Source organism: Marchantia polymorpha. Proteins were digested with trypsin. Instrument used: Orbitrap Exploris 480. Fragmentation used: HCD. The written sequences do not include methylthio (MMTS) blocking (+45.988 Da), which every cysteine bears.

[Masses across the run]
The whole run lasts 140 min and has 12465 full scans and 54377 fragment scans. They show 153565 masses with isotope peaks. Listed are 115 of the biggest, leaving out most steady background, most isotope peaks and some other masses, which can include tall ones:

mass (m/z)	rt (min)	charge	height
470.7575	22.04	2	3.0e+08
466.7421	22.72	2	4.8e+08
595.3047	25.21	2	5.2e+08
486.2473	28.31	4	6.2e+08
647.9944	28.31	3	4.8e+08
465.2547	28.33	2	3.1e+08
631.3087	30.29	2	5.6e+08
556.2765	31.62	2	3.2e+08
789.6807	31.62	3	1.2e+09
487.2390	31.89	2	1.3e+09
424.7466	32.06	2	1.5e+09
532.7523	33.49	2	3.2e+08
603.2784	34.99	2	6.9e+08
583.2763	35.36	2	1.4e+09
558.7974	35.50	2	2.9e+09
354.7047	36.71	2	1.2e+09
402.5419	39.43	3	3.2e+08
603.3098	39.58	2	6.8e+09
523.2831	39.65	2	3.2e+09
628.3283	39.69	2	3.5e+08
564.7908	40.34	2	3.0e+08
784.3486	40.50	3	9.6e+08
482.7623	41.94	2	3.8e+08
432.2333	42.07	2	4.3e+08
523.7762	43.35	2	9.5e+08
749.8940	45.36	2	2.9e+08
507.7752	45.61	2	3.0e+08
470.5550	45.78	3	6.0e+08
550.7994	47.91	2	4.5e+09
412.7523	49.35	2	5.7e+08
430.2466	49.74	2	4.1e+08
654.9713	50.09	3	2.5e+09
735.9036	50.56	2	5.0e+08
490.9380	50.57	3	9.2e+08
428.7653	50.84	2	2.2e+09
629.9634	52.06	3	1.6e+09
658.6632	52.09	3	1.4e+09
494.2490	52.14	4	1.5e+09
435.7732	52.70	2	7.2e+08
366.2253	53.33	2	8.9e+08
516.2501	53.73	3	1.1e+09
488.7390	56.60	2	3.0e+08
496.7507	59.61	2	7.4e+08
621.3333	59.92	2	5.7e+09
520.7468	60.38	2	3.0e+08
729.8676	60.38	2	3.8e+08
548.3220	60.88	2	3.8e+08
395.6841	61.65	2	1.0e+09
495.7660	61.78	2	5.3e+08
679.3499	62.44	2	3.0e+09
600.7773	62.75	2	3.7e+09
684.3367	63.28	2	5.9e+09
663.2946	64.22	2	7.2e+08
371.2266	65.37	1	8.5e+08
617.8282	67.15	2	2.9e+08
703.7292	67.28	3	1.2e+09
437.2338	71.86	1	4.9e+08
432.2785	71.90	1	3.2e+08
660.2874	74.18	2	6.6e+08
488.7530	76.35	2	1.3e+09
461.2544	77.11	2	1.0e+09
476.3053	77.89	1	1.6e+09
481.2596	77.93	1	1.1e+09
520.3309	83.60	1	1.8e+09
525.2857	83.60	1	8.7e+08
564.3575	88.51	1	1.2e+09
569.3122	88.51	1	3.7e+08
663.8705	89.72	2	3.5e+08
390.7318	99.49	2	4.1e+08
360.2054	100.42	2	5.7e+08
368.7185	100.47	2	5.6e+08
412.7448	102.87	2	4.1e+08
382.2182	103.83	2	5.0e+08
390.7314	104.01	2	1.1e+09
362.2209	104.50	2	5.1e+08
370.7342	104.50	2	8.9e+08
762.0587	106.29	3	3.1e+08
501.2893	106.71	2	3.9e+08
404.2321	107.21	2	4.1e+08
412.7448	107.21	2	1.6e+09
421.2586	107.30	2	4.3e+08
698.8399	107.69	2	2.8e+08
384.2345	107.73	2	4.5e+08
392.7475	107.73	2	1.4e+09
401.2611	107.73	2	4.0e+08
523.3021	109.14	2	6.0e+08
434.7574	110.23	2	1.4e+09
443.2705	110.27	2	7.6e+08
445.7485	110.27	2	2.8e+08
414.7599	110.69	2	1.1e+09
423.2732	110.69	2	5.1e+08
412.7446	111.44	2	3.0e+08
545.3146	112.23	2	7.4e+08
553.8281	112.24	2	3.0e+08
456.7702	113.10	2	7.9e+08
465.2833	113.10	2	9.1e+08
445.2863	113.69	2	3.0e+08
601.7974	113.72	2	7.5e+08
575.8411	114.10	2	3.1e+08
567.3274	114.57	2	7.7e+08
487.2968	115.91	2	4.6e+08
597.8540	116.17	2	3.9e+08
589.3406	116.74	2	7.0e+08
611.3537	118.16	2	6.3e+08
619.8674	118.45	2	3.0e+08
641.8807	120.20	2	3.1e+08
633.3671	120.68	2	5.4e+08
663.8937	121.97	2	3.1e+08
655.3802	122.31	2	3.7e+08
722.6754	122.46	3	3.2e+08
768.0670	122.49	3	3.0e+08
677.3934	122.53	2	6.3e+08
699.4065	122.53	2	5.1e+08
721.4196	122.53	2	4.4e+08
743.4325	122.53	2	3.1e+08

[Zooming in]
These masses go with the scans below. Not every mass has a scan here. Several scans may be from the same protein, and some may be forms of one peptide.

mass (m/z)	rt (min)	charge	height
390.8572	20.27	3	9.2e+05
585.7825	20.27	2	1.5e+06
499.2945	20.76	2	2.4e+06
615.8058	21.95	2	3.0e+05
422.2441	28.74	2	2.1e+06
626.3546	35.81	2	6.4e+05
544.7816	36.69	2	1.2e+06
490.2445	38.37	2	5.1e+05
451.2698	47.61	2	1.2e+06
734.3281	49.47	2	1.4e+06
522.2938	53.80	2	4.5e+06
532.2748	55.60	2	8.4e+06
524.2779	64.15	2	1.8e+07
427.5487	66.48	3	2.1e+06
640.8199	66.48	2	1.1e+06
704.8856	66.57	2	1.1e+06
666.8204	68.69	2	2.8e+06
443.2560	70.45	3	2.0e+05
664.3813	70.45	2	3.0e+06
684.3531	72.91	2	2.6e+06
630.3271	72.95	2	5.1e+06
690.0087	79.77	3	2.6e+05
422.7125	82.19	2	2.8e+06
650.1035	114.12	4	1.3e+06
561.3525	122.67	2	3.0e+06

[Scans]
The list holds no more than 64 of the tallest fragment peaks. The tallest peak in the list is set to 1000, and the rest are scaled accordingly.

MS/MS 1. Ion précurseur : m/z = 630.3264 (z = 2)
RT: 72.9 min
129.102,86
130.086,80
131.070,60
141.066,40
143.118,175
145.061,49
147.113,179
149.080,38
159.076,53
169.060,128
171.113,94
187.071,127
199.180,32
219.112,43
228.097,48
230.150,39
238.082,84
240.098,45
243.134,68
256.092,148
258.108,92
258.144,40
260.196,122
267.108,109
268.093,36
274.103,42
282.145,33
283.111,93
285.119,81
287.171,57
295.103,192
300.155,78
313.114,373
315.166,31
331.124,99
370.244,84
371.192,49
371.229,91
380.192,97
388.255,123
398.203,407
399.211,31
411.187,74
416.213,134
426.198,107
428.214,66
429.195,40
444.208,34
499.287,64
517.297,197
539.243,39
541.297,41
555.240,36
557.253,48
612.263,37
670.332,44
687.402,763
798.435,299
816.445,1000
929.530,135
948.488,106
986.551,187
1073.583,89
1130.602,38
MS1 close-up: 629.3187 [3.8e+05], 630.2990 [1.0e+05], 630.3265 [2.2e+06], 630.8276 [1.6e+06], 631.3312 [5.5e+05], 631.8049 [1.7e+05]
Fragment matches:
y1: 147.113
y2: 260.196
y3: 388.255
y4: 517.297
y6: 687.402
y7: 816.445
y8: 929.530
y9: 986.551
y10: 1073.583
y11: 1130.602
b2: 187.071
b3: 274.103
b4: 331.124
b5: 444.208
y1-H2O: 129.102
y1-NH3: 130.086
y3-H2O: 370.244
y3-NH3: 371.229
y4-H2O: 499.287
y7-H2O: 798.435
b2-H2O: 169.060
b3-H2O: 256.092
b4-H2O: 313.114
b5-H2O: 426.198
b6-H2O: 555.240
b7-H2O: 612.263
a2: 159.076
a5: 416.213
int(GI-CO): 143.118
int(GS): 145.061
int(GI): 171.113
int(EQ-H2O): 240.098
int(IE): 243.134
int(EQ): 258.108
int(SGI): 258.144
int(GIE-H2O): 282.145
int(GIE): 300.155
int(GSGI): 315.166
int(LEQ): 371.192
int(GLEQ): 428.214
int(EGLE): 429.195
ID: EGSGIEGLEQLK
How sure: 99%
From: Glutaredoxin domain-containing protein (Mp_3g04860, A0AAF6AXH9)

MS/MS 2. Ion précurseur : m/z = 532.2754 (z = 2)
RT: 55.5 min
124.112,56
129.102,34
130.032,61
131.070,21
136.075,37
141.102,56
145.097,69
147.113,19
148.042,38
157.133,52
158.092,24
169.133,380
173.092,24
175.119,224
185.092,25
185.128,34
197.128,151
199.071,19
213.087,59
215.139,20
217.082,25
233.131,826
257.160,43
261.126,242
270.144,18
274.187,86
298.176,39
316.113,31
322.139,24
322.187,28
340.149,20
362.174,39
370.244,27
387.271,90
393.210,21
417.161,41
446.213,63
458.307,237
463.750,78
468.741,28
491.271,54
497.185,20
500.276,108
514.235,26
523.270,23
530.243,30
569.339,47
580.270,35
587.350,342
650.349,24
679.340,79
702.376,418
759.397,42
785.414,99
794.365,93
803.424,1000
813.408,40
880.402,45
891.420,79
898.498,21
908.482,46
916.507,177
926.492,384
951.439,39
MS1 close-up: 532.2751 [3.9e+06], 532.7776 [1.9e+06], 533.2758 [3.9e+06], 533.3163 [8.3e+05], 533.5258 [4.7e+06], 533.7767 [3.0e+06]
Fragment matches:
y1: 175.119
y2: 274.187
y3: 387.271
y4: 458.307
y5: 587.350
y6: 702.376
y7: 803.424
y8: 916.507
b2: 261.126
b3: 362.174
y1-NH3: 158.092
y2-NH3: 257.160
y3-NH3: 370.244
y5-H2O: 569.339
y7-H2O: 785.414
y7-H2O 2+: 393.210
y8-H2O: 898.498
b2-CH4SO: 197.128
b3-CH4SO: 298.176
a2: 233.131
precursor-CH4SO 2+: 500.276
precursor-H2O 2+: 523.270
int(AL-CO): 157.133
int(AL): 185.128
int(TD-H2O): 199.071
int(LT): 215.139
int(TD): 217.082
int(DEA): 316.113
int(TDEA): 417.161
ID: M[Oxidation]LTDEALVR
How sure: 99%
From: protein-serine/threonine phosphatase (Mp_5g14150, A0AAF6BI76)

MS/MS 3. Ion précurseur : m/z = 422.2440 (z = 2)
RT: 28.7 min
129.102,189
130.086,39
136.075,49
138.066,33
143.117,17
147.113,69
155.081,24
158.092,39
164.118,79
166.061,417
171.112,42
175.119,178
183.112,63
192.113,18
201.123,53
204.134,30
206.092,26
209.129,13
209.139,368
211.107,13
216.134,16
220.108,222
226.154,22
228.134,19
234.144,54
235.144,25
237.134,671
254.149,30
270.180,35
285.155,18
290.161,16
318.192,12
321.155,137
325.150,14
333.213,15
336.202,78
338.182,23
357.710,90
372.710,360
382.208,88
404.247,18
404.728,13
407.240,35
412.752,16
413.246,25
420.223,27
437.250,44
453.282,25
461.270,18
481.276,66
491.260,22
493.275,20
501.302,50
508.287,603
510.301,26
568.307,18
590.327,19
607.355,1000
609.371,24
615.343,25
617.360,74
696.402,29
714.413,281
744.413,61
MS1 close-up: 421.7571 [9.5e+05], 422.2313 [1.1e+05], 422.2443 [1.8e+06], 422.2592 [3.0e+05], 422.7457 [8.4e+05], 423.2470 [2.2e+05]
Fragment matches:
y1: 175.119
y2: 338.182
y3: 437.250
y4: 508.287
y5: 607.355
y6: 744.413
y6 2+: 372.710
b2: 237.134
b3: 336.202
b4: 407.240
y1-NH3: 158.092
y2-NH3: 321.155
y3-NH3: 420.223
y4-NH3: 491.260
y5-NH3: 590.327
b3-H2O: 318.192
a2: 209.139
int(VA-CO): 143.117
int(VA): 171.112
int(VAV): 270.180
immonium Y: 136.075
ID: VHVAVYR
How sure: 99%
From: Uncharacterized protein (AXG93_1154s1090, A0A176WT10)

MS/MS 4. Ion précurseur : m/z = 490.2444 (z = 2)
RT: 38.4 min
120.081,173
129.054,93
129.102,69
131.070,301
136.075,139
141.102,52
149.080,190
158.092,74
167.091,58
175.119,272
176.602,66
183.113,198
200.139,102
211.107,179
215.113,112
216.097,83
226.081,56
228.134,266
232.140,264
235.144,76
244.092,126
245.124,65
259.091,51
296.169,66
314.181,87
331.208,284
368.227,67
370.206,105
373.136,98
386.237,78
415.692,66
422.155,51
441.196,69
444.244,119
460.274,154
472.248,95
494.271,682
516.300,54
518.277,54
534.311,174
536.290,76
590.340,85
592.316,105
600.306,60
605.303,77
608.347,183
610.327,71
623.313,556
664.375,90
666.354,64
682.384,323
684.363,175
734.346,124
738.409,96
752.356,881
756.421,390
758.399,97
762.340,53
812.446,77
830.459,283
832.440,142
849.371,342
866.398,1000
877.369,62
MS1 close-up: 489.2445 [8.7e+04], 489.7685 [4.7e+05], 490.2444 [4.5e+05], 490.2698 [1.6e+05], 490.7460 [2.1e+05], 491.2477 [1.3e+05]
Fragment matches:
y1: 175.119
y2: 232.140
y3: 331.208
y4: 494.271
y5: 623.313
y6: 752.356
y7: 866.398
b2: 228.134
y1-NH3: 158.092
y2-NH3: 215.113
y3-NH3: 314.181
y5-H2O: 605.303
y6-H2O: 734.346
y7-NH3: 849.371
b2-NH3: 211.107
a2: 200.139
int(NE-CO): 216.097
int(NE-H2O): 226.081
int(NE): 244.092
int(EE): 259.091
int(NEE): 373.136
int(EEY): 422.155
immonium Y: 136.075
ID: INEEYVGR
How sure: 99%
From: carotenoid 9,10-dioxygenase (AXG93_4875s1080, A0A176WMU8)

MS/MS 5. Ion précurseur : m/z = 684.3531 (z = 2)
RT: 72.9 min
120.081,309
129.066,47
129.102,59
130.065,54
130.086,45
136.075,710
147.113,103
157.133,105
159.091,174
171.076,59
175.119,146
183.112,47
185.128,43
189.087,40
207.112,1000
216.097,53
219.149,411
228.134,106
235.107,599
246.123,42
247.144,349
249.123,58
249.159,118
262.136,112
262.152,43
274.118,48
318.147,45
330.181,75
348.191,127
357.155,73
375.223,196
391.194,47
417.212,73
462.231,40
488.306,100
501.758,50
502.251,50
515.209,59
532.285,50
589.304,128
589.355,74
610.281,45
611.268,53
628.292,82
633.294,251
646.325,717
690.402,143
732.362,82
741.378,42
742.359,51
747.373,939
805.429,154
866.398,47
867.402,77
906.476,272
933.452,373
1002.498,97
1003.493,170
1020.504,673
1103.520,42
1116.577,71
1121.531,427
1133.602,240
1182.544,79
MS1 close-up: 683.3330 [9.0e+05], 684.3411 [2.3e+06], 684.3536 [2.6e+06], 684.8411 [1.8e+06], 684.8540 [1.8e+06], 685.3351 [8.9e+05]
Fragment matches:
y1: 147.113
y2: 262.136
y3: 375.223
y4: 488.306
y5: 589.355
y6: 690.402
y7: 805.429
y8: 906.476
y10: 1133.602
b2: 235.107
b3: 348.191
b4: 462.231
y1-H2O: 129.102
y1-NH3: 130.086
y9-H2O: 1002.498
y9-NH3: 1003.493
y9-H2O 2+: 501.758
y9-NH3 2+: 502.251
y10-NH3: 1116.577
b3-H2O: 330.181
a2: 207.112
int(NT): 216.097
int(LN): 228.134
int(YLN): 391.194
immonium Y: 136.075
ID: AYLNTDTTILDK
How sure: 99%
From: protein-serine/threonine phosphatase (Mp_5g14150, A0AAF6BI76)
Probable second peptide in the scan: VFTSWTGGGAAASR/2 at m/z 684.34, with y1 175.119, b2 247.144, y2 262.152, y6 532.285, y7 589.304, y8 646.325, y9 747.373, y10 933.452, y12 1121.531

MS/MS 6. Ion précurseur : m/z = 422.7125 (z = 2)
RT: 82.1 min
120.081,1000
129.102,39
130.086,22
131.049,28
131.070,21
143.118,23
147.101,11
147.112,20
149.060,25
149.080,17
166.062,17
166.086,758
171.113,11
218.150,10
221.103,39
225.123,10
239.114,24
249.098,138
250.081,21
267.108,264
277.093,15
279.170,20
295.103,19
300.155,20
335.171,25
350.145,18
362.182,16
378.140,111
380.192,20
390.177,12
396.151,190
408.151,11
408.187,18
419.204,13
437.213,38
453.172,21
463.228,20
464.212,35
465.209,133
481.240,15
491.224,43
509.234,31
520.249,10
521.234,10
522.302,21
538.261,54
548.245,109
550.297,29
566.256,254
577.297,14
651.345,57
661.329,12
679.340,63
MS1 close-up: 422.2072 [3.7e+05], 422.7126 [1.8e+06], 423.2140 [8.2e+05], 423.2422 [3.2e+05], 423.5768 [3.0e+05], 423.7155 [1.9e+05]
Fragment matches:
y1: 166.086
y2: 279.170
b2: 267.108
b3: 396.151
b4: 509.234
b5: 566.256
b6: 679.340
b2-H2O: 249.098
b3-H2O: 378.140
b4-H2O: 491.224
b5-H2O: 548.245
b6-H2O: 661.329
a2: 239.114
a4: 481.240
a5: 538.261
a6: 651.345
int(LG-CO): 143.118
int(LG): 171.113
int(ELG): 300.155
int(HEL-H2O): 362.182
int(HEL): 380.192
int(HELG): 437.213
immonium F: 120.081
ID: EHELGLF
How sure: 98%
From: protein-serine/threonine phosphatase (Mp_5g14150, A0AAF6BI76)

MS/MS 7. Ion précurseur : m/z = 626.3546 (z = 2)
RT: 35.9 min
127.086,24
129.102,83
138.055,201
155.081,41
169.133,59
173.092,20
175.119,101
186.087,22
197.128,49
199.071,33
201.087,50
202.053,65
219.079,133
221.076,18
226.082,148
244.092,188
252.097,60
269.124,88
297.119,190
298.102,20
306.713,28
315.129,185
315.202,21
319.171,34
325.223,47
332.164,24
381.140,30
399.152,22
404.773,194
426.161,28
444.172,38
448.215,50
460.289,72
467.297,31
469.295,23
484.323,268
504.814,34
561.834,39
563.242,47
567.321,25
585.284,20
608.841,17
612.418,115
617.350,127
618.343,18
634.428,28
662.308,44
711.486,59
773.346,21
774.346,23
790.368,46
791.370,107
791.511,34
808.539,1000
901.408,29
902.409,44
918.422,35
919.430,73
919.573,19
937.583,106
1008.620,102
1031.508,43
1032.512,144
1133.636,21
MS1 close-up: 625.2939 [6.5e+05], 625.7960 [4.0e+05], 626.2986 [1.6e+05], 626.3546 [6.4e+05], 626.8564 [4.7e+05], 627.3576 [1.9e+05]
Fragment matches:
y1: 175.119
y4: 484.323
y5: 612.418
y5 2+: 306.713
y6: 711.486
y7: 808.539
y7 2+: 404.773
y8: 937.583
y8 2+: 469.295
y9: 1008.620
y9 2+: 504.814
y10 2+: 561.834
b2: 244.092
b3: 315.129
b4: 444.172
y4-NH3: 467.297
y7-NH3: 791.511
y8-H2O: 919.573
y8-H2O 2+: 460.289
b2-H2O: 226.082
b3-H2O: 297.119
b3-NH3: 298.102
b4-H2O: 426.161
precursor-H2O 2+: 617.350
int(PV-CO): 169.133
int(AE-CO): 173.092
int(NA): 186.087
int(PV): 197.128
int(AE): 201.087
int(PVK): 325.223
int(PVKPLV): 634.428
ID: ENAEPVKPLVR
How sure: 99%
From: Glutaredoxin domain-containing protein (Mp_3g04860, A0AAF6AXH9)
Probable second peptide in the scan: AM[Oxidation]LQQVDEGSR/2 at m/z 625.29, with b2 219.079, y3 319.171, b3 332.164, y4 448.215, y5 563.242, y6 662.308, y7 790.368, y8 918.422, y9 1031.508

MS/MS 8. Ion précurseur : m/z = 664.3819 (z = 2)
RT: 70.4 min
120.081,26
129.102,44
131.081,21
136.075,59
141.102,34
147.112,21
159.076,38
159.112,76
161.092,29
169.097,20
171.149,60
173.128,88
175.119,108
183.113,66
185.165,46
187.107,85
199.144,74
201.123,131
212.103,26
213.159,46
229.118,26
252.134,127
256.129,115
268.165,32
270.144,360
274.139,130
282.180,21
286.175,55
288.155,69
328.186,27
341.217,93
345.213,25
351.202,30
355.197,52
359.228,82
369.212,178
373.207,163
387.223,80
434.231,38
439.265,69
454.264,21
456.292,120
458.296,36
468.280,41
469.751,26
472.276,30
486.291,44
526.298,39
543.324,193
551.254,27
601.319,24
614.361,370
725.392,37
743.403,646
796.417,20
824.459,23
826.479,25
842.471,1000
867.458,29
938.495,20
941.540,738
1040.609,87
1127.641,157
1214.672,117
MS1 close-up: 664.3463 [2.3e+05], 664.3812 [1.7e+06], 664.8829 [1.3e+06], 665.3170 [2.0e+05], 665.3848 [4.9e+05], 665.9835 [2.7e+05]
Fragment matches:
y1: 175.119
y4: 456.292
y5: 543.324
y6: 614.361
y7: 743.403
y8: 842.471
y9: 941.540
y10: 1040.609
y11: 1127.641
y12: 1214.672
b2: 201.123
b3: 288.155
b4: 387.223
b5: 486.291
y4-NH3: 439.265
y5-NH3: 526.298
y7-H2O: 725.392
y8-H2O: 824.459
b2-H2O: 183.113
b3-H2O: 270.144
b4-H2O: 369.212
b5-H2O: 468.280
a2: 173.128
a4: 359.228
a5: 458.296
int(AS-CO): 131.081
int(AS): 159.076
int(SV-CO): 159.112
int(SV-H2O): 169.097
int(VV-CO): 171.149
int(SV): 187.107
int(VV): 199.144
int(VE): 229.118
int(ASP): 256.129
int(SVV-H2O): 268.165
int(SSV): 274.139
int(PLA): 282.180
int(SVV): 286.175
int(VVE): 328.186
int(SSVV): 373.207
ID: ISSVVVEASPLAR
How sure: 99%
From: Glutaredoxin domain-containing protein (Mp_3g04860, A0AAF6AXH9)

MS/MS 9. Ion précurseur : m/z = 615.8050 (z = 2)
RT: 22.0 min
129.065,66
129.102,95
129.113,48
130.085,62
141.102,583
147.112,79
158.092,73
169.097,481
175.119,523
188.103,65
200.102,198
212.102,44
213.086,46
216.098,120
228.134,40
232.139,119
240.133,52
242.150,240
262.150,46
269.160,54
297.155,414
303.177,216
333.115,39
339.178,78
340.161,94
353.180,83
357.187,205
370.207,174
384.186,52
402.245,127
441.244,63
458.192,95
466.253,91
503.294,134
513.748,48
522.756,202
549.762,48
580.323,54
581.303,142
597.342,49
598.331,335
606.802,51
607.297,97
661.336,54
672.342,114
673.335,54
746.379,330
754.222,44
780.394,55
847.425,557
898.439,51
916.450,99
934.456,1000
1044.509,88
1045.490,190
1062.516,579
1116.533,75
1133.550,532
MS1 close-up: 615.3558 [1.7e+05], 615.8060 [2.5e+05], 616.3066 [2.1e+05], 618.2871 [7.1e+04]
Fragment matches:
y1: 175.119
y2: 232.139
y3: 303.177
y4: 402.245
y5: 503.294
y7: 746.379
y8: 847.425
y9: 934.456
y10: 1062.516
y11: 1133.550
b2: 169.097
b3: 297.155
b4: 384.186
y1-NH3: 158.092
y9-H2O: 916.450
y10-H2O: 1044.509
y10-NH3: 1045.490
y10-H2O 2+: 522.756
y11-NH3: 1116.533
a2: 141.102
a3: 269.160
precursor-H2O 2+: 606.802
precursor-NH3 2+: 607.297
int(AG): 129.065
int(QS-CO): 188.103
int(AQ): 200.102
int(QS): 216.098
int(VAG): 228.134
immonium R: 129.113
ID: PAQSTENTVAGR
How sure: 99%
From: Glutaredoxin domain-containing protein (Mp_3g04860, A0AAF6AXH9)

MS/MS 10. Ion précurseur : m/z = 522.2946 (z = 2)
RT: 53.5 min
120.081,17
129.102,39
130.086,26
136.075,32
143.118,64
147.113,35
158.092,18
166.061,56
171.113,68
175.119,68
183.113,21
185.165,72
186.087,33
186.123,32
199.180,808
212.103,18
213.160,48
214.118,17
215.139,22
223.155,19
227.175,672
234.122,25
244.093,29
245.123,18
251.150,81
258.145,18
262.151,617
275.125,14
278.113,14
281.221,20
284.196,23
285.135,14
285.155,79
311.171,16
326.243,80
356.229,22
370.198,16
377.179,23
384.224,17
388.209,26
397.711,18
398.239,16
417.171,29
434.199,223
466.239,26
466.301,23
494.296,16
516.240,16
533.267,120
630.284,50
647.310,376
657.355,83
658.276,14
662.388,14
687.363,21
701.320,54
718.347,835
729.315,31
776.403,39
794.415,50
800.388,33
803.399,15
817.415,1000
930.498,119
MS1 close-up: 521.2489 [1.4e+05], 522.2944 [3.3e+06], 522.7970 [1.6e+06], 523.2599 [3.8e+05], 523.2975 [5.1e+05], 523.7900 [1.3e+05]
Fragment matches:
y1: 175.119
y2: 262.151
y3: 377.179
y4: 434.199
y5: 533.267
y6: 647.310
y7: 718.347
y8: 817.415
y9: 930.498
b2: 227.175
b3: 326.243
y1-NH3: 158.092
y2-NH3: 245.123
y4-NH3: 417.171
y5-NH3: 516.240
y6-NH3: 630.284
y7-NH3: 701.320
y8-NH3: 800.388
b5-NH3: 494.296
a2: 199.180
int(VA-CO): 143.118
int(VA): 171.113
int(LV-CO): 185.165
int(AN): 186.087
int(NV-CO): 186.123
int(LV): 213.160
int(NV): 214.118
int(LVA): 284.196
int(VAN): 285.155
int(VANV): 384.224
int(LVAN): 398.239
ID: LLVANVGDSR
How sure: 90%
Other contenders: LIVANVGDSR, probability 10%
From: protein-serine/threonine phosphatase (Mp_5g14150, A0AAF6BI76)

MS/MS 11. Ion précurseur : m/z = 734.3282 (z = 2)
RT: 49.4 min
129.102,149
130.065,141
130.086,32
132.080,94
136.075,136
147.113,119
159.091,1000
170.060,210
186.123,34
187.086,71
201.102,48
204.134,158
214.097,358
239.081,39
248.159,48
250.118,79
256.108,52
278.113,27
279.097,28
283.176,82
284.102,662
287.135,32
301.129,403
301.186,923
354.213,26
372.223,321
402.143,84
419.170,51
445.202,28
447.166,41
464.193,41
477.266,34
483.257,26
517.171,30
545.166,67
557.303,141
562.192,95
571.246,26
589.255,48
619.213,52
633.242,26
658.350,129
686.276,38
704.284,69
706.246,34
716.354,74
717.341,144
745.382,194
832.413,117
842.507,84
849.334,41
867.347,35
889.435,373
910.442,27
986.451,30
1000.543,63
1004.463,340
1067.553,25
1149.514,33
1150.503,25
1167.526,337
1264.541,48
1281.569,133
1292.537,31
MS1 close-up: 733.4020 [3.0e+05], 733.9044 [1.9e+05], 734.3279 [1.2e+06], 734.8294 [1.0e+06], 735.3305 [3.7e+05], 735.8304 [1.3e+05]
Fragment matches:
y1: 147.113
y2: 204.134
y3: 301.186
y4: 372.223
y6: 557.303
y7: 658.350
y8: 745.382
y9: 832.413
y10: 889.435
y11: 1004.463
y12: 1167.526
y13: 1281.569
b2: 301.129
b3: 464.193
y1-H2O: 129.102
y1-NH3: 130.086
y2-H2O: 186.123
y3-H2O: 283.176
y4-H2O: 354.213
y5-NH3: 483.257
y11-H2O: 986.451
y12-H2O: 1149.514
y12-NH3: 1150.503
b2-NH3: 284.102
b3-NH3: 447.166
b4-NH3: 562.192
b5-NH3: 619.213
b6-NH3: 706.246
int(NY-CO): 250.118
int(NY): 278.113
int(YD): 279.097
int(TGQ): 287.135
immonium Y: 136.075
immonium W: 159.091
ID: WNYDGSSTGQAPGK
How sure: 99%
From: Glutamine synthetase (Mp_6g06750, A0AAF6BP94)

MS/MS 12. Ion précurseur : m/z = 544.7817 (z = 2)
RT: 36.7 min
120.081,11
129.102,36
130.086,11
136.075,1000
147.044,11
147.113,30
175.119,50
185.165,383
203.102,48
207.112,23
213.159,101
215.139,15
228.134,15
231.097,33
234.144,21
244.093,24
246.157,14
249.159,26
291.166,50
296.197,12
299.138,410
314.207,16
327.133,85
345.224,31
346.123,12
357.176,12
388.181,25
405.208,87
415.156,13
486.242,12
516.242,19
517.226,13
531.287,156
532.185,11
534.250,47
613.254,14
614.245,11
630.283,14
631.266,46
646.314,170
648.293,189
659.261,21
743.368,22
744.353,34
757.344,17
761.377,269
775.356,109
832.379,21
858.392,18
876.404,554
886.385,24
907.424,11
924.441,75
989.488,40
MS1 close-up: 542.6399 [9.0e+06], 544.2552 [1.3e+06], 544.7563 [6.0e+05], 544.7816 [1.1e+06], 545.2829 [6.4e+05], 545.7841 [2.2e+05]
Fragment matches:
y1: 175.119
y2: 246.157
y3: 345.224
y5: 531.287
y6: 646.314
y7: 775.356
y7 2+: 388.181
y8: 876.404
y9: 989.488
b2: 213.159
b3: 314.207
y7-H2O: 757.344
y8-H2O: 858.392
y9-H2O 2+: 486.242
b3-H2O: 296.197
a2: 185.165
int(TED): 346.123
int(GEVA): 357.176
ID: VITEDGEVAR
How sure: 99%
From: Glutaredoxin domain-containing protein (Mp_3g04860, A0AAF6AXH9)

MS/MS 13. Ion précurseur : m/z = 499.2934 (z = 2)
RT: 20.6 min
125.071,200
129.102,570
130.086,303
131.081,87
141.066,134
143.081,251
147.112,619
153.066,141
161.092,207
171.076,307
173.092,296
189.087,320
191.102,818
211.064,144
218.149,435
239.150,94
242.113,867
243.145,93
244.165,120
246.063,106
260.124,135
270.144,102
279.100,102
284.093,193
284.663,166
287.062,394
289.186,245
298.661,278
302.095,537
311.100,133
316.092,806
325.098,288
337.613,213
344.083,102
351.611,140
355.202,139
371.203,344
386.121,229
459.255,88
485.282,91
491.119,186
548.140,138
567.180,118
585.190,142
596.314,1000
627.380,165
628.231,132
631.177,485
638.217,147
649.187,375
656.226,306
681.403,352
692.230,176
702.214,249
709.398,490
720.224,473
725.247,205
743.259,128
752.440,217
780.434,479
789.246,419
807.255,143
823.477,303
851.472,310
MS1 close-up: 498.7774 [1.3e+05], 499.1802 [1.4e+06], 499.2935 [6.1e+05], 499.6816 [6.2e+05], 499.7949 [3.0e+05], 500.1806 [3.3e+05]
Fragment matches:
y1: 147.112
y2: 218.149
y3: 289.186
y6: 627.380
b3: 371.203
b5: 596.314
b5 2+: 298.661
b6: 709.398
b6 2+: 355.202
b7: 780.434
b8: 851.472
y1-H2O: 129.102
y1-NH3: 130.086
b2-NH3: 239.150
a6: 681.403
a7: 752.440
a8: 823.477
ID: VRDPQIAAK
How sure: 99%
From: protein-serine/threonine phosphatase (Mp_5g14150, A0AAF6BI76)

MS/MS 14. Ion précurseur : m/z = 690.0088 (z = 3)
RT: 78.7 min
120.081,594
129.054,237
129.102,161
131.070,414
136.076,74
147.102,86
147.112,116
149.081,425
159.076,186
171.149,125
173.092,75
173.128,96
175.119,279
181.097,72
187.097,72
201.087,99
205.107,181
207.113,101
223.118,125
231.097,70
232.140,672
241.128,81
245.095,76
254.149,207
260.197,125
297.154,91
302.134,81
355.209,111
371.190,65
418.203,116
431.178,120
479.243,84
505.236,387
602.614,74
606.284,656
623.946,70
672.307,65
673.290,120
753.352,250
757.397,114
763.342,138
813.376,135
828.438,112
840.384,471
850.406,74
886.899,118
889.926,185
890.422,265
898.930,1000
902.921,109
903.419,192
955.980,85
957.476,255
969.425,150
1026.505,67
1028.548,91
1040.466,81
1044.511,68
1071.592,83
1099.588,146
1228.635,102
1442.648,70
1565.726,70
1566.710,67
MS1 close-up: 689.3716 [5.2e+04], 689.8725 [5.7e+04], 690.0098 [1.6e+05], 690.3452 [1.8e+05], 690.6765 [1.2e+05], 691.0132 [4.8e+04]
Fragment matches:
y1: 175.119
y2: 232.140
y4: 418.203
y5: 505.236
y6: 606.284
y7: 753.352
y8: 840.384
y9: 969.425
y10: 1040.466
y14: 1442.648
y16 2+: 850.406
y17 2+: 898.930
b2: 159.076
b10: 1028.548
b11: 1099.588
b12: 1228.635
y17-H2O 2+: 889.926
y17-NH3 2+: 890.422
b3-H2O: 254.149
a11: 1071.592
int(AE-CO): 173.092
int(AE): 201.087
int(PTR): 355.209
immonium F: 120.081
ID: ASLPTRPTGFAESFTSADGR
How sure: 99%
From: non-specific serine/threonine protein kinase (AXG93_2528s1250, A0A176WNW1)

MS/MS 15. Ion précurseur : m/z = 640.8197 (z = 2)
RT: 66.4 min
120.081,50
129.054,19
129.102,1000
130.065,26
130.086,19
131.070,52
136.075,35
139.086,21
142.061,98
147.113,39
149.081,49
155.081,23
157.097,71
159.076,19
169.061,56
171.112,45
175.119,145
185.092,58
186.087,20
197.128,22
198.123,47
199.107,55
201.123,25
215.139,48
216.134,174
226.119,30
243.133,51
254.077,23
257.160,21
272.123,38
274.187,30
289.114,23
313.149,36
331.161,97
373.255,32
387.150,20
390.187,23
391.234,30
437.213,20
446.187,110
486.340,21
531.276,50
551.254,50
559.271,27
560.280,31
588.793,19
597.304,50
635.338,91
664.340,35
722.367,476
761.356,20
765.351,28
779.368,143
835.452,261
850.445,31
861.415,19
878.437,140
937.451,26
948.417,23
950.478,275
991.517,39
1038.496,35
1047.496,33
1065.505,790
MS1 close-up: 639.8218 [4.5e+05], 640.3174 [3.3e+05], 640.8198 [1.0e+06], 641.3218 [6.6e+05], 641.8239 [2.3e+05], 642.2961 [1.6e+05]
Fragment matches:
y1: 175.119
y2: 274.187
y3: 373.255
y4: 486.340
y5: 635.338
y6: 722.367
y7: 835.452
y8: 950.478
y9: 1065.505
y10 2+: 597.304
b2: 216.134
b3: 331.161
b4: 446.187
b5: 559.271
y2-NH3: 257.160
y9-H2O: 1047.496
y10-NH3 2+: 588.793
b2-H2O: 198.123
b2-NH3: 199.107
b3-H2O: 313.149
a5: 531.276
int(IS): 201.123
ID: SKDDISCIVVR
How sure: 99%
From: protein-serine/threonine phosphatase (Mp_5g14150, A0AAF6BI76)

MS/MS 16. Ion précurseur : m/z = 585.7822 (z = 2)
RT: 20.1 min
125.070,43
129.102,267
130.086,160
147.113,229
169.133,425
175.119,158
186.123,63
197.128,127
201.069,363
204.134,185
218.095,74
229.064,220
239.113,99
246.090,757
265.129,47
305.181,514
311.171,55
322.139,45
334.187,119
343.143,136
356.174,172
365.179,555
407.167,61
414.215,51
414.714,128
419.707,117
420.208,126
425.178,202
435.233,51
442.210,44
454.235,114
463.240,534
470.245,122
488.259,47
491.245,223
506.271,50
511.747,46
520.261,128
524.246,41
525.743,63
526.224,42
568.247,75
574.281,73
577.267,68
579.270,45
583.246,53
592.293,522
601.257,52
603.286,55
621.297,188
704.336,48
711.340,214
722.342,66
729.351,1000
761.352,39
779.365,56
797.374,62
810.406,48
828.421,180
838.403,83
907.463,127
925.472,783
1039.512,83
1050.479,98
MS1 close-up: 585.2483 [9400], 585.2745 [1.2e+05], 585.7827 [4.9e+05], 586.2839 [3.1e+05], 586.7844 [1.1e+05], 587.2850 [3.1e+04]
Fragment matches:
y1: 147.113
y2: 204.134
y3: 305.181
y4: 420.208
y5: 491.245
y6: 592.293
y7: 729.351
y7 2+: 365.179
y8: 828.421
y8 2+: 414.714
y9: 925.472
y9 2+: 463.240
y10: 1039.512
y10 2+: 520.261
b2: 246.090
b3: 343.143
b4: 442.210
b5: 579.270
y1-H2O: 129.102
y1-NH3: 130.086
y2-H2O: 186.123
y6-H2O: 574.281
y7-H2O: 711.340
y7-H2O 2+: 356.174
y8-H2O: 810.406
y9-H2O: 907.463
y9-H2O 2+: 454.235
y10-NH3 2+: 511.747
b2-NH3: 229.064
a2: 218.095
a4: 414.215
precursor-NH3 2+: 577.267
int(PV-CO): 169.133
int(PV): 197.128
int(HT): 239.113
int(NPV): 311.171
int(PVH): 334.187
int(HTAD): 425.178
int(PVHT): 435.233
int(PVHTA): 506.271
int(PVHTAD): 621.297
ID: MNPVHTADTGK
How sure: 99%
From: protein-serine/threonine phosphatase (Mp_5g14150, A0AAF6BI76)

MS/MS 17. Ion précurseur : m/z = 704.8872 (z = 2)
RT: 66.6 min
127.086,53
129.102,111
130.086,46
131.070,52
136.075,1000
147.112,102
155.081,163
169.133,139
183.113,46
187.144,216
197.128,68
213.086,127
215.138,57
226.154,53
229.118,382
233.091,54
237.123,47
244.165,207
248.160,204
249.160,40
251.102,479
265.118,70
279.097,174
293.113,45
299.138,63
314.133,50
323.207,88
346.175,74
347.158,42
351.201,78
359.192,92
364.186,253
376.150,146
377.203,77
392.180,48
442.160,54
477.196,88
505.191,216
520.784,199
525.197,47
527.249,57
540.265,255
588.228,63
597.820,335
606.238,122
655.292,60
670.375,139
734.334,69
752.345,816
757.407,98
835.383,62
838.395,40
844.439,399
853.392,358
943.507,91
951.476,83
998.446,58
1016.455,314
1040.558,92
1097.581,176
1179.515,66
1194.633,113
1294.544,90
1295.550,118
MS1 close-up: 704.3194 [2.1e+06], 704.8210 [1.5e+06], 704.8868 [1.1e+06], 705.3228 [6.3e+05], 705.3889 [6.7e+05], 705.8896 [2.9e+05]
Fragment matches:
y1: 147.112
y2: 244.165
y6: 670.375
y7: 757.407
y8: 844.439
y9: 943.507
y10: 1040.558
y10 2+: 520.784
y11: 1097.581
y12: 1194.633
y12 2+: 597.820
b2: 215.138
y1-H2O: 129.102
y1-NH3: 130.086
y2-H2O: 226.154
b2-H2O: 197.128
b4-H2O: 351.201
a2: 187.144
int(PSE): 314.133
ID: TLPGPVSSPSELPK
How sure: 99%
From: a variant or close relative of Glutamine synthetase (Mp_6g06750, A0AAF6BP94)

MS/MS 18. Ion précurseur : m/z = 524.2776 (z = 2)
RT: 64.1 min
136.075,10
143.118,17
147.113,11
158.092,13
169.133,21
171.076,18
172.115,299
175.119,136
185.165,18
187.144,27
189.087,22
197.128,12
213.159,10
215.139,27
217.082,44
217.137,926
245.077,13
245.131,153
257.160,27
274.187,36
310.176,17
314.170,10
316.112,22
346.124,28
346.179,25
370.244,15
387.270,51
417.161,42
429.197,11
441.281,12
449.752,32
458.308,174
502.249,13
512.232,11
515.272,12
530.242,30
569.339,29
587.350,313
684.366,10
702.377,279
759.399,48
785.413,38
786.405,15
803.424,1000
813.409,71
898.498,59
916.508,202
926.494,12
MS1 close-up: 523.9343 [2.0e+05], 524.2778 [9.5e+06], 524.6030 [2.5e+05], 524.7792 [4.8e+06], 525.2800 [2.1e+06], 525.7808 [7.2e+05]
Against scan 2, the neutral mass is about 16.00 Da lighter. Recurring here: that scan's y1, y2, y3, y4, y5, y6, y7 and y8. Moved by the same mass: scan 2's b2 to 245.131, b3 to 346.179.
Fragment matches:
y1: 175.119
y2: 274.187
y3: 387.270
y4: 458.308
y5: 587.350
y6: 702.377
y7: 803.424
y8: 916.508
b2: 245.131
b3: 346.179
y1-NH3: 158.092
y2-NH3: 257.160
y3-NH3: 370.244
y4-NH3: 441.281
y5-H2O: 569.339
y6-H2O: 684.366
y7-H2O: 785.413
y7-NH3: 786.405
y8-H2O: 898.498
y8-H2O 2+: 449.752
a2: 217.137
precursor-H2O 2+: 515.272
int(LV-CO): 185.165
int(LT-CO): 187.144
int(TD-CO): 189.087
int(LT-H2O): 197.128
int(LV): 213.159
int(LT): 215.139
int(TD): 217.082
int(DE): 245.077
int(EAL): 314.170
int(DEA): 316.112
int(TDE): 346.124
int(TDEA): 417.161
int(DEAL): 429.197
ID: MLTDEALVR
How sure: 99%
From: protein-serine/threonine phosphatase (Mp_5g14150, A0AAF6BI76)

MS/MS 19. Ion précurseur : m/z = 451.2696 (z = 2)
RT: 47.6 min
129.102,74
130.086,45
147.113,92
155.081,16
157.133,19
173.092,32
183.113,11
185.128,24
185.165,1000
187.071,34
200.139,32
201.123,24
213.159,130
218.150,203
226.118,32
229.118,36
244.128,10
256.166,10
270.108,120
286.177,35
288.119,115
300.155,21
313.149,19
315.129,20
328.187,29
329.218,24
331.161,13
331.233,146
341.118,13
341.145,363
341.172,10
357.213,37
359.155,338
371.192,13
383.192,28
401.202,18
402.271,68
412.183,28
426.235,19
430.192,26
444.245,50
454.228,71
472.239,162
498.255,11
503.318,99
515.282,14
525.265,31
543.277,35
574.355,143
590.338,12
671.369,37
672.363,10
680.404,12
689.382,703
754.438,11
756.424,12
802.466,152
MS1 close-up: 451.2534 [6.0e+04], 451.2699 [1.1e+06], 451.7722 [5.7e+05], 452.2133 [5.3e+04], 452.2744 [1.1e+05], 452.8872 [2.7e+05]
Fragment matches:
y1: 147.113
y2: 218.150
y3: 331.233
y4: 402.271
y5: 503.318
y6: 574.355
y7: 689.382
y8: 802.466
b2: 213.159
b3: 328.187
y1-H2O: 129.102
y1-NH3: 130.086
y2-H2O: 200.139
y2-NH3: 201.123
y7-H2O: 671.369
a2: 185.165
int(AT-H2O): 155.081
int(AI-CO): 157.133
int(AT): 173.092
int(AI): 185.128
int(DA): 187.071
int(ATA-H2O): 226.118
int(ID): 229.118
int(ATA): 244.128
int(AIA): 256.166
int(DAT-H2O): 270.108
int(TAI): 286.177
int(DAT): 288.119
int(IDA): 300.155
int(ATAI): 357.213
int(DATA): 359.155
int(IDAT): 401.202
ID: VIDATAIAK
How sure: 99%
From: Phosphate acetyltransferase (Mp_1g11710, A0AAF6AP36)

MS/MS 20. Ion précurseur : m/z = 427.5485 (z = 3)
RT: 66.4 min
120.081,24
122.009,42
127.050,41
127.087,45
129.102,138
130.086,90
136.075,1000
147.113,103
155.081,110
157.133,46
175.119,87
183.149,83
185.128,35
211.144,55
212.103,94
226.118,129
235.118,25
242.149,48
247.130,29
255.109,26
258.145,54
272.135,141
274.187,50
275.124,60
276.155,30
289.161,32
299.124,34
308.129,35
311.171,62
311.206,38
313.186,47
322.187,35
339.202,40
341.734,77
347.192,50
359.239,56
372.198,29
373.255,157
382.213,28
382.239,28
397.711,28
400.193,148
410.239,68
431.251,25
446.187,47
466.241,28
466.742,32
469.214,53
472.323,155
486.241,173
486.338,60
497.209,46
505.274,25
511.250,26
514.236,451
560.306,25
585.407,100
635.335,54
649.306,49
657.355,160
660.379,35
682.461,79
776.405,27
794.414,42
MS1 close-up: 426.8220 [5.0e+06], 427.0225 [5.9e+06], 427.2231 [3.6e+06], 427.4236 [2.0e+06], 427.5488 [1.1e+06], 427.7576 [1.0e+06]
The same neutral mass as scan 15, at another charge and at about the same time. Recurring here: scan 15's b4, y1, y2, y3, y4 and y5.
Fragment matches:
y1: 175.119
y2: 274.187
y3: 373.255
y4: 486.338
y5: 635.335
b4: 446.187
y8-H2O 2+: 466.742
ID: SKDDISCIVVR
How sure: 90%
From: protein-serine/threonine phosphatase (Mp_5g14150, A0AAF6BI76)
Probable second peptide in the scan: RDQNYPGAIAIHHPNVAEK/5 at m/z 426.82, with y1 147.113, b2 272.135, y2 276.155, y3 347.192, b3 400.193, b4 514.236, y5 560.306, y6 657.355, y7 794.414

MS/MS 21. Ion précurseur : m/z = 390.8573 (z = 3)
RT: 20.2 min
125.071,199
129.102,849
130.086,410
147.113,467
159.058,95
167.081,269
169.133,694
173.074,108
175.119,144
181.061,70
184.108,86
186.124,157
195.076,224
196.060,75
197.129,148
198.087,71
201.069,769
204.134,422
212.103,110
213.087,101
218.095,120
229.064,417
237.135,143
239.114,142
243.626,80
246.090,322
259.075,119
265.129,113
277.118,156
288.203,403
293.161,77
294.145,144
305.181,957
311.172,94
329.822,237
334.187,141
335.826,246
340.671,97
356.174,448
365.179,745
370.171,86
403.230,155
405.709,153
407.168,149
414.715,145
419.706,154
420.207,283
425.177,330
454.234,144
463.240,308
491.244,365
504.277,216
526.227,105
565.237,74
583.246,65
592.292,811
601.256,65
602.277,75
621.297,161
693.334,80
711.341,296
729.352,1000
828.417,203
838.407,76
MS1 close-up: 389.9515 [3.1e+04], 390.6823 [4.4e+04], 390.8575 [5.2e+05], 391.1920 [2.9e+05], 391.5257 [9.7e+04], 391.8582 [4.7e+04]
Same neutral mass as scan 16, at another charge and at about the same time. Shared peaks include that scan's y4, y5, y6, y7, y7 2+, y8, y8 2+ and y9 2+.
Fragment matches:
y1: 147.113
y2: 204.134
y3: 305.181
y4: 420.207
y5: 491.244
y6: 592.292
y7: 729.352
y7 2+: 365.179
y8: 828.417
y8 2+: 414.715
y9 2+: 463.240
b2: 246.090
y1-H2O: 129.102
y1-NH3: 130.086
y2-H2O: 186.124
y7-H2O: 711.341
y7-H2O 2+: 356.174
y8-H2O 2+: 405.709
y9-H2O 2+: 454.234
b2-NH3: 229.064
a2: 218.095
int(PV-CO): 169.133
int(NP-CO): 184.108
int(PV): 197.129
int(NP): 212.103
int(VH): 237.135
int(HT): 239.114
int(NPV): 311.172
int(PVH): 334.187
int(HTAD): 425.177
int(PVHTAD): 621.297
ID: MNPVHTADTGK
How sure: 99%
From: protein-serine/threonine phosphatase (Mp_5g14150, A0AAF6BI76)

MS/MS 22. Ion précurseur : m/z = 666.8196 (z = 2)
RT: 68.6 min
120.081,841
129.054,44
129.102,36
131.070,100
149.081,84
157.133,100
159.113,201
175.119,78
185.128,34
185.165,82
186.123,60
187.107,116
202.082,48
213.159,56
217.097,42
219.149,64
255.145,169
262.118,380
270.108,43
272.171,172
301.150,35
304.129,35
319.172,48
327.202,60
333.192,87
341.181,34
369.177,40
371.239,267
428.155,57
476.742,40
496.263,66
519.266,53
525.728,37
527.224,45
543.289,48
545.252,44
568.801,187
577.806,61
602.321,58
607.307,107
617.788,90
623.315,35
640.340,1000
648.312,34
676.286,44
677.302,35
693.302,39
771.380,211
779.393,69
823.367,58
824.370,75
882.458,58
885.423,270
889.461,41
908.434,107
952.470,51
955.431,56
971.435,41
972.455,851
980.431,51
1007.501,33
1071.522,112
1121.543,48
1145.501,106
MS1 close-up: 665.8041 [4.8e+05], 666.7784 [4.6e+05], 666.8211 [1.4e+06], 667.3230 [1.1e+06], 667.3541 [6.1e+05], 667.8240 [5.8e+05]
Fragment matches:
y1: 175.119
y2: 272.171
y3: 371.239
y5: 543.289
y6: 640.340
y7: 771.380
y8: 885.423
y9: 972.455
y10: 1071.522
b3: 262.118
b7: 693.302
y2-NH3: 255.145
y6-NH3: 623.315
y9-NH3: 955.431
int(VS-CO): 159.113
int(VS): 187.107
int(SN): 202.082
int(PGD): 270.108
int(VSN): 301.150
int(PGDV): 369.177
immonium F: 120.081
ID: GGFVSNMPGDVPR
How sure: 99%
From: protein-serine/threonine phosphatase (Mp_5g14150, A0AAF6BI76)
Probable second peptide in the scan: VLNVETAPSEFK/2 at m/z 667.35, with b2 213.159, b3 327.202, y5 607.307, y7 779.393, y8 908.434, y9 1007.501, y10 1121.543

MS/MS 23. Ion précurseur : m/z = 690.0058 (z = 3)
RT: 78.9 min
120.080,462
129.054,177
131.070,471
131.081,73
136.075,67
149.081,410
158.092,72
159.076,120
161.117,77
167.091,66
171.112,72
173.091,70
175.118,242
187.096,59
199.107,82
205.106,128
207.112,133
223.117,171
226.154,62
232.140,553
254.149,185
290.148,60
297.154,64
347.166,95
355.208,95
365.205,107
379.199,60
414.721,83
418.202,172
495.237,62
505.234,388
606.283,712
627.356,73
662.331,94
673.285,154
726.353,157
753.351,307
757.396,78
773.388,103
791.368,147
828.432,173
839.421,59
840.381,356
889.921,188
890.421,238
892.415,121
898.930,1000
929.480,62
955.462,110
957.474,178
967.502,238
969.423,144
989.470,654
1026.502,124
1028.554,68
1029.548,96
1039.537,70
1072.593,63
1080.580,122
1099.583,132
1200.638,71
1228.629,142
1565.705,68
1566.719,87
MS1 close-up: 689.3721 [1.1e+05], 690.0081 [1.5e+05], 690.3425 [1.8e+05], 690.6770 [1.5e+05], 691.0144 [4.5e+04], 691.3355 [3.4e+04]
Same precursor as scan 14 and at about the same time. Shared peaks include that scan's y2, y4, y5, y6, y7, y8, y9 and y17 2+.
Fragment matches:
y1: 175.118
y2: 232.140
y3: 347.166
y4: 418.202
y5: 505.234
y6: 606.283
y7: 753.351
y8: 840.381
y9: 969.423
y17 2+: 898.930
y18 2+: 955.462
b2: 159.076
b10: 1028.554
b11: 1099.583
b12: 1228.629
y1-NH3: 158.092
y15-NH3 2+: 791.368
y17-H2O 2+: 889.921
y17-NH3 2+: 890.421
b3-H2O: 254.149
b15-H2O 2+: 773.388
a2: 131.081
a12: 1200.638
int(PT-CO): 171.112
int(PT): 199.107
int(PTR): 355.208
immonium F: 120.080
ID: ASLPTRPTGFAESFTSADGR
How sure: 99%
From: non-specific serine/threonine protein kinase (AXG93_2528s1250, A0A176WNW1)

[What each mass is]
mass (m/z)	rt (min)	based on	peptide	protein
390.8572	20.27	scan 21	MNPVHTADTGK	protein-serine/threonine phosphatase (A0AAF6BI76)
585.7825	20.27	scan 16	MNPVHTADTGK	protein-serine/threonine phosphatase (A0AAF6BI76)
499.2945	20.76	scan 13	VRDPQIAAK	protein-serine/threonine phosphatase (A0AAF6BI76)
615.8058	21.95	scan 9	PAQSTENTVAGR	Glutaredoxin domain-containing protein (A0AAF6AXH9)
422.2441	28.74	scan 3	VHVAVYR	Uncharacterized protein (A0A176WT10)
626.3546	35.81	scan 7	ENAEPVKPLVR	Glutaredoxin domain-containing protein (A0AAF6AXH9)
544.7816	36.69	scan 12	VITEDGEVAR	Glutaredoxin domain-containing protein (A0AAF6AXH9)
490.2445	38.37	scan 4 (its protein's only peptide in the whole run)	INEEYVGR	carotenoid 9,10-dioxygenase (A0A176WMU8) (rests on one peptide)
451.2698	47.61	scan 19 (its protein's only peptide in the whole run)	VIDATAIAK	Phosphate acetyltransferase (A0AAF6AP36) (rests on one peptide)
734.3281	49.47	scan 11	WNYDGSSTGQAPGK	Glutamine synthetase (A0AAF6BP94)
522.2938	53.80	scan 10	LLVANVGDSR	protein-serine/threonine phosphatase (A0AAF6BI76)
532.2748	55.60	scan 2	M[Oxidation]LTDEALVR	protein-serine/threonine phosphatase (A0AAF6BI76)
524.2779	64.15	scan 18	MLTDEALVR	protein-serine/threonine phosphatase (A0AAF6BI76)
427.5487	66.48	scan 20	SKDDISCIVVR	protein-serine/threonine phosphatase (A0AAF6BI76)
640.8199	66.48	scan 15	SKDDISCIVVR	protein-serine/threonine phosphatase (A0AAF6BI76)
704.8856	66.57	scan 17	TLPGPVSSPSELPK	a variant or close relative of Glutamine synthetase (A0AAF6BP94)
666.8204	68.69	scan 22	GGFVSNMPGDVPR	protein-serine/threonine phosphatase (A0AAF6BI76)
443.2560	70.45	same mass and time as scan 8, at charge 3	ISSVVVEASPLAR	Glutaredoxin domain-containing protein (A0AAF6AXH9)
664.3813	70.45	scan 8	ISSVVVEASPLAR	Glutaredoxin domain-containing protein (A0AAF6AXH9)
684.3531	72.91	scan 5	AYLNTDTTILDK	protein-serine/threonine phosphatase (A0AAF6BI76)
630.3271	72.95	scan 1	EGSGIEGLEQLK	Glutaredoxin domain-containing protein (A0AAF6AXH9)
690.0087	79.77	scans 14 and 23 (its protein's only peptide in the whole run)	ASLPTRPTGFAESFTSADGR	non-specific serine/threonine protein kinase (A0A176WNW1) (rests on one peptide)
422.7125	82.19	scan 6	EHELGLF	protein-serine/threonine phosphatase (A0AAF6BI76)
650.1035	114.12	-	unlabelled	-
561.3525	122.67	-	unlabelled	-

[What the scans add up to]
- Scans 1, 7, 8, 9 and 12: 5 peptides of Glutaredoxin domain-containing protein (Mp_3g04860, A0AAF6AXH9). These scans cover residues 87-98, 227-238, 253-263, 422-434 and 598-607 of its 623 residues.
- Scans 2, 5, 6, 10, 13, 15, 16, 18, 20, 21 and 22: 8 peptides of protein-serine/threonine phosphatase (Mp_5g14150, A0AAF6BI76). These scans cover residues 37-47, 85-91, 131-142, 164-173, 202-214, 275-292 and 294-304 of its 306 residues.
- Scans 11 and 17: 2 peptides of Glutamine synthetase (Mp_6g06750, A0AAF6BP94) or of its close relatives.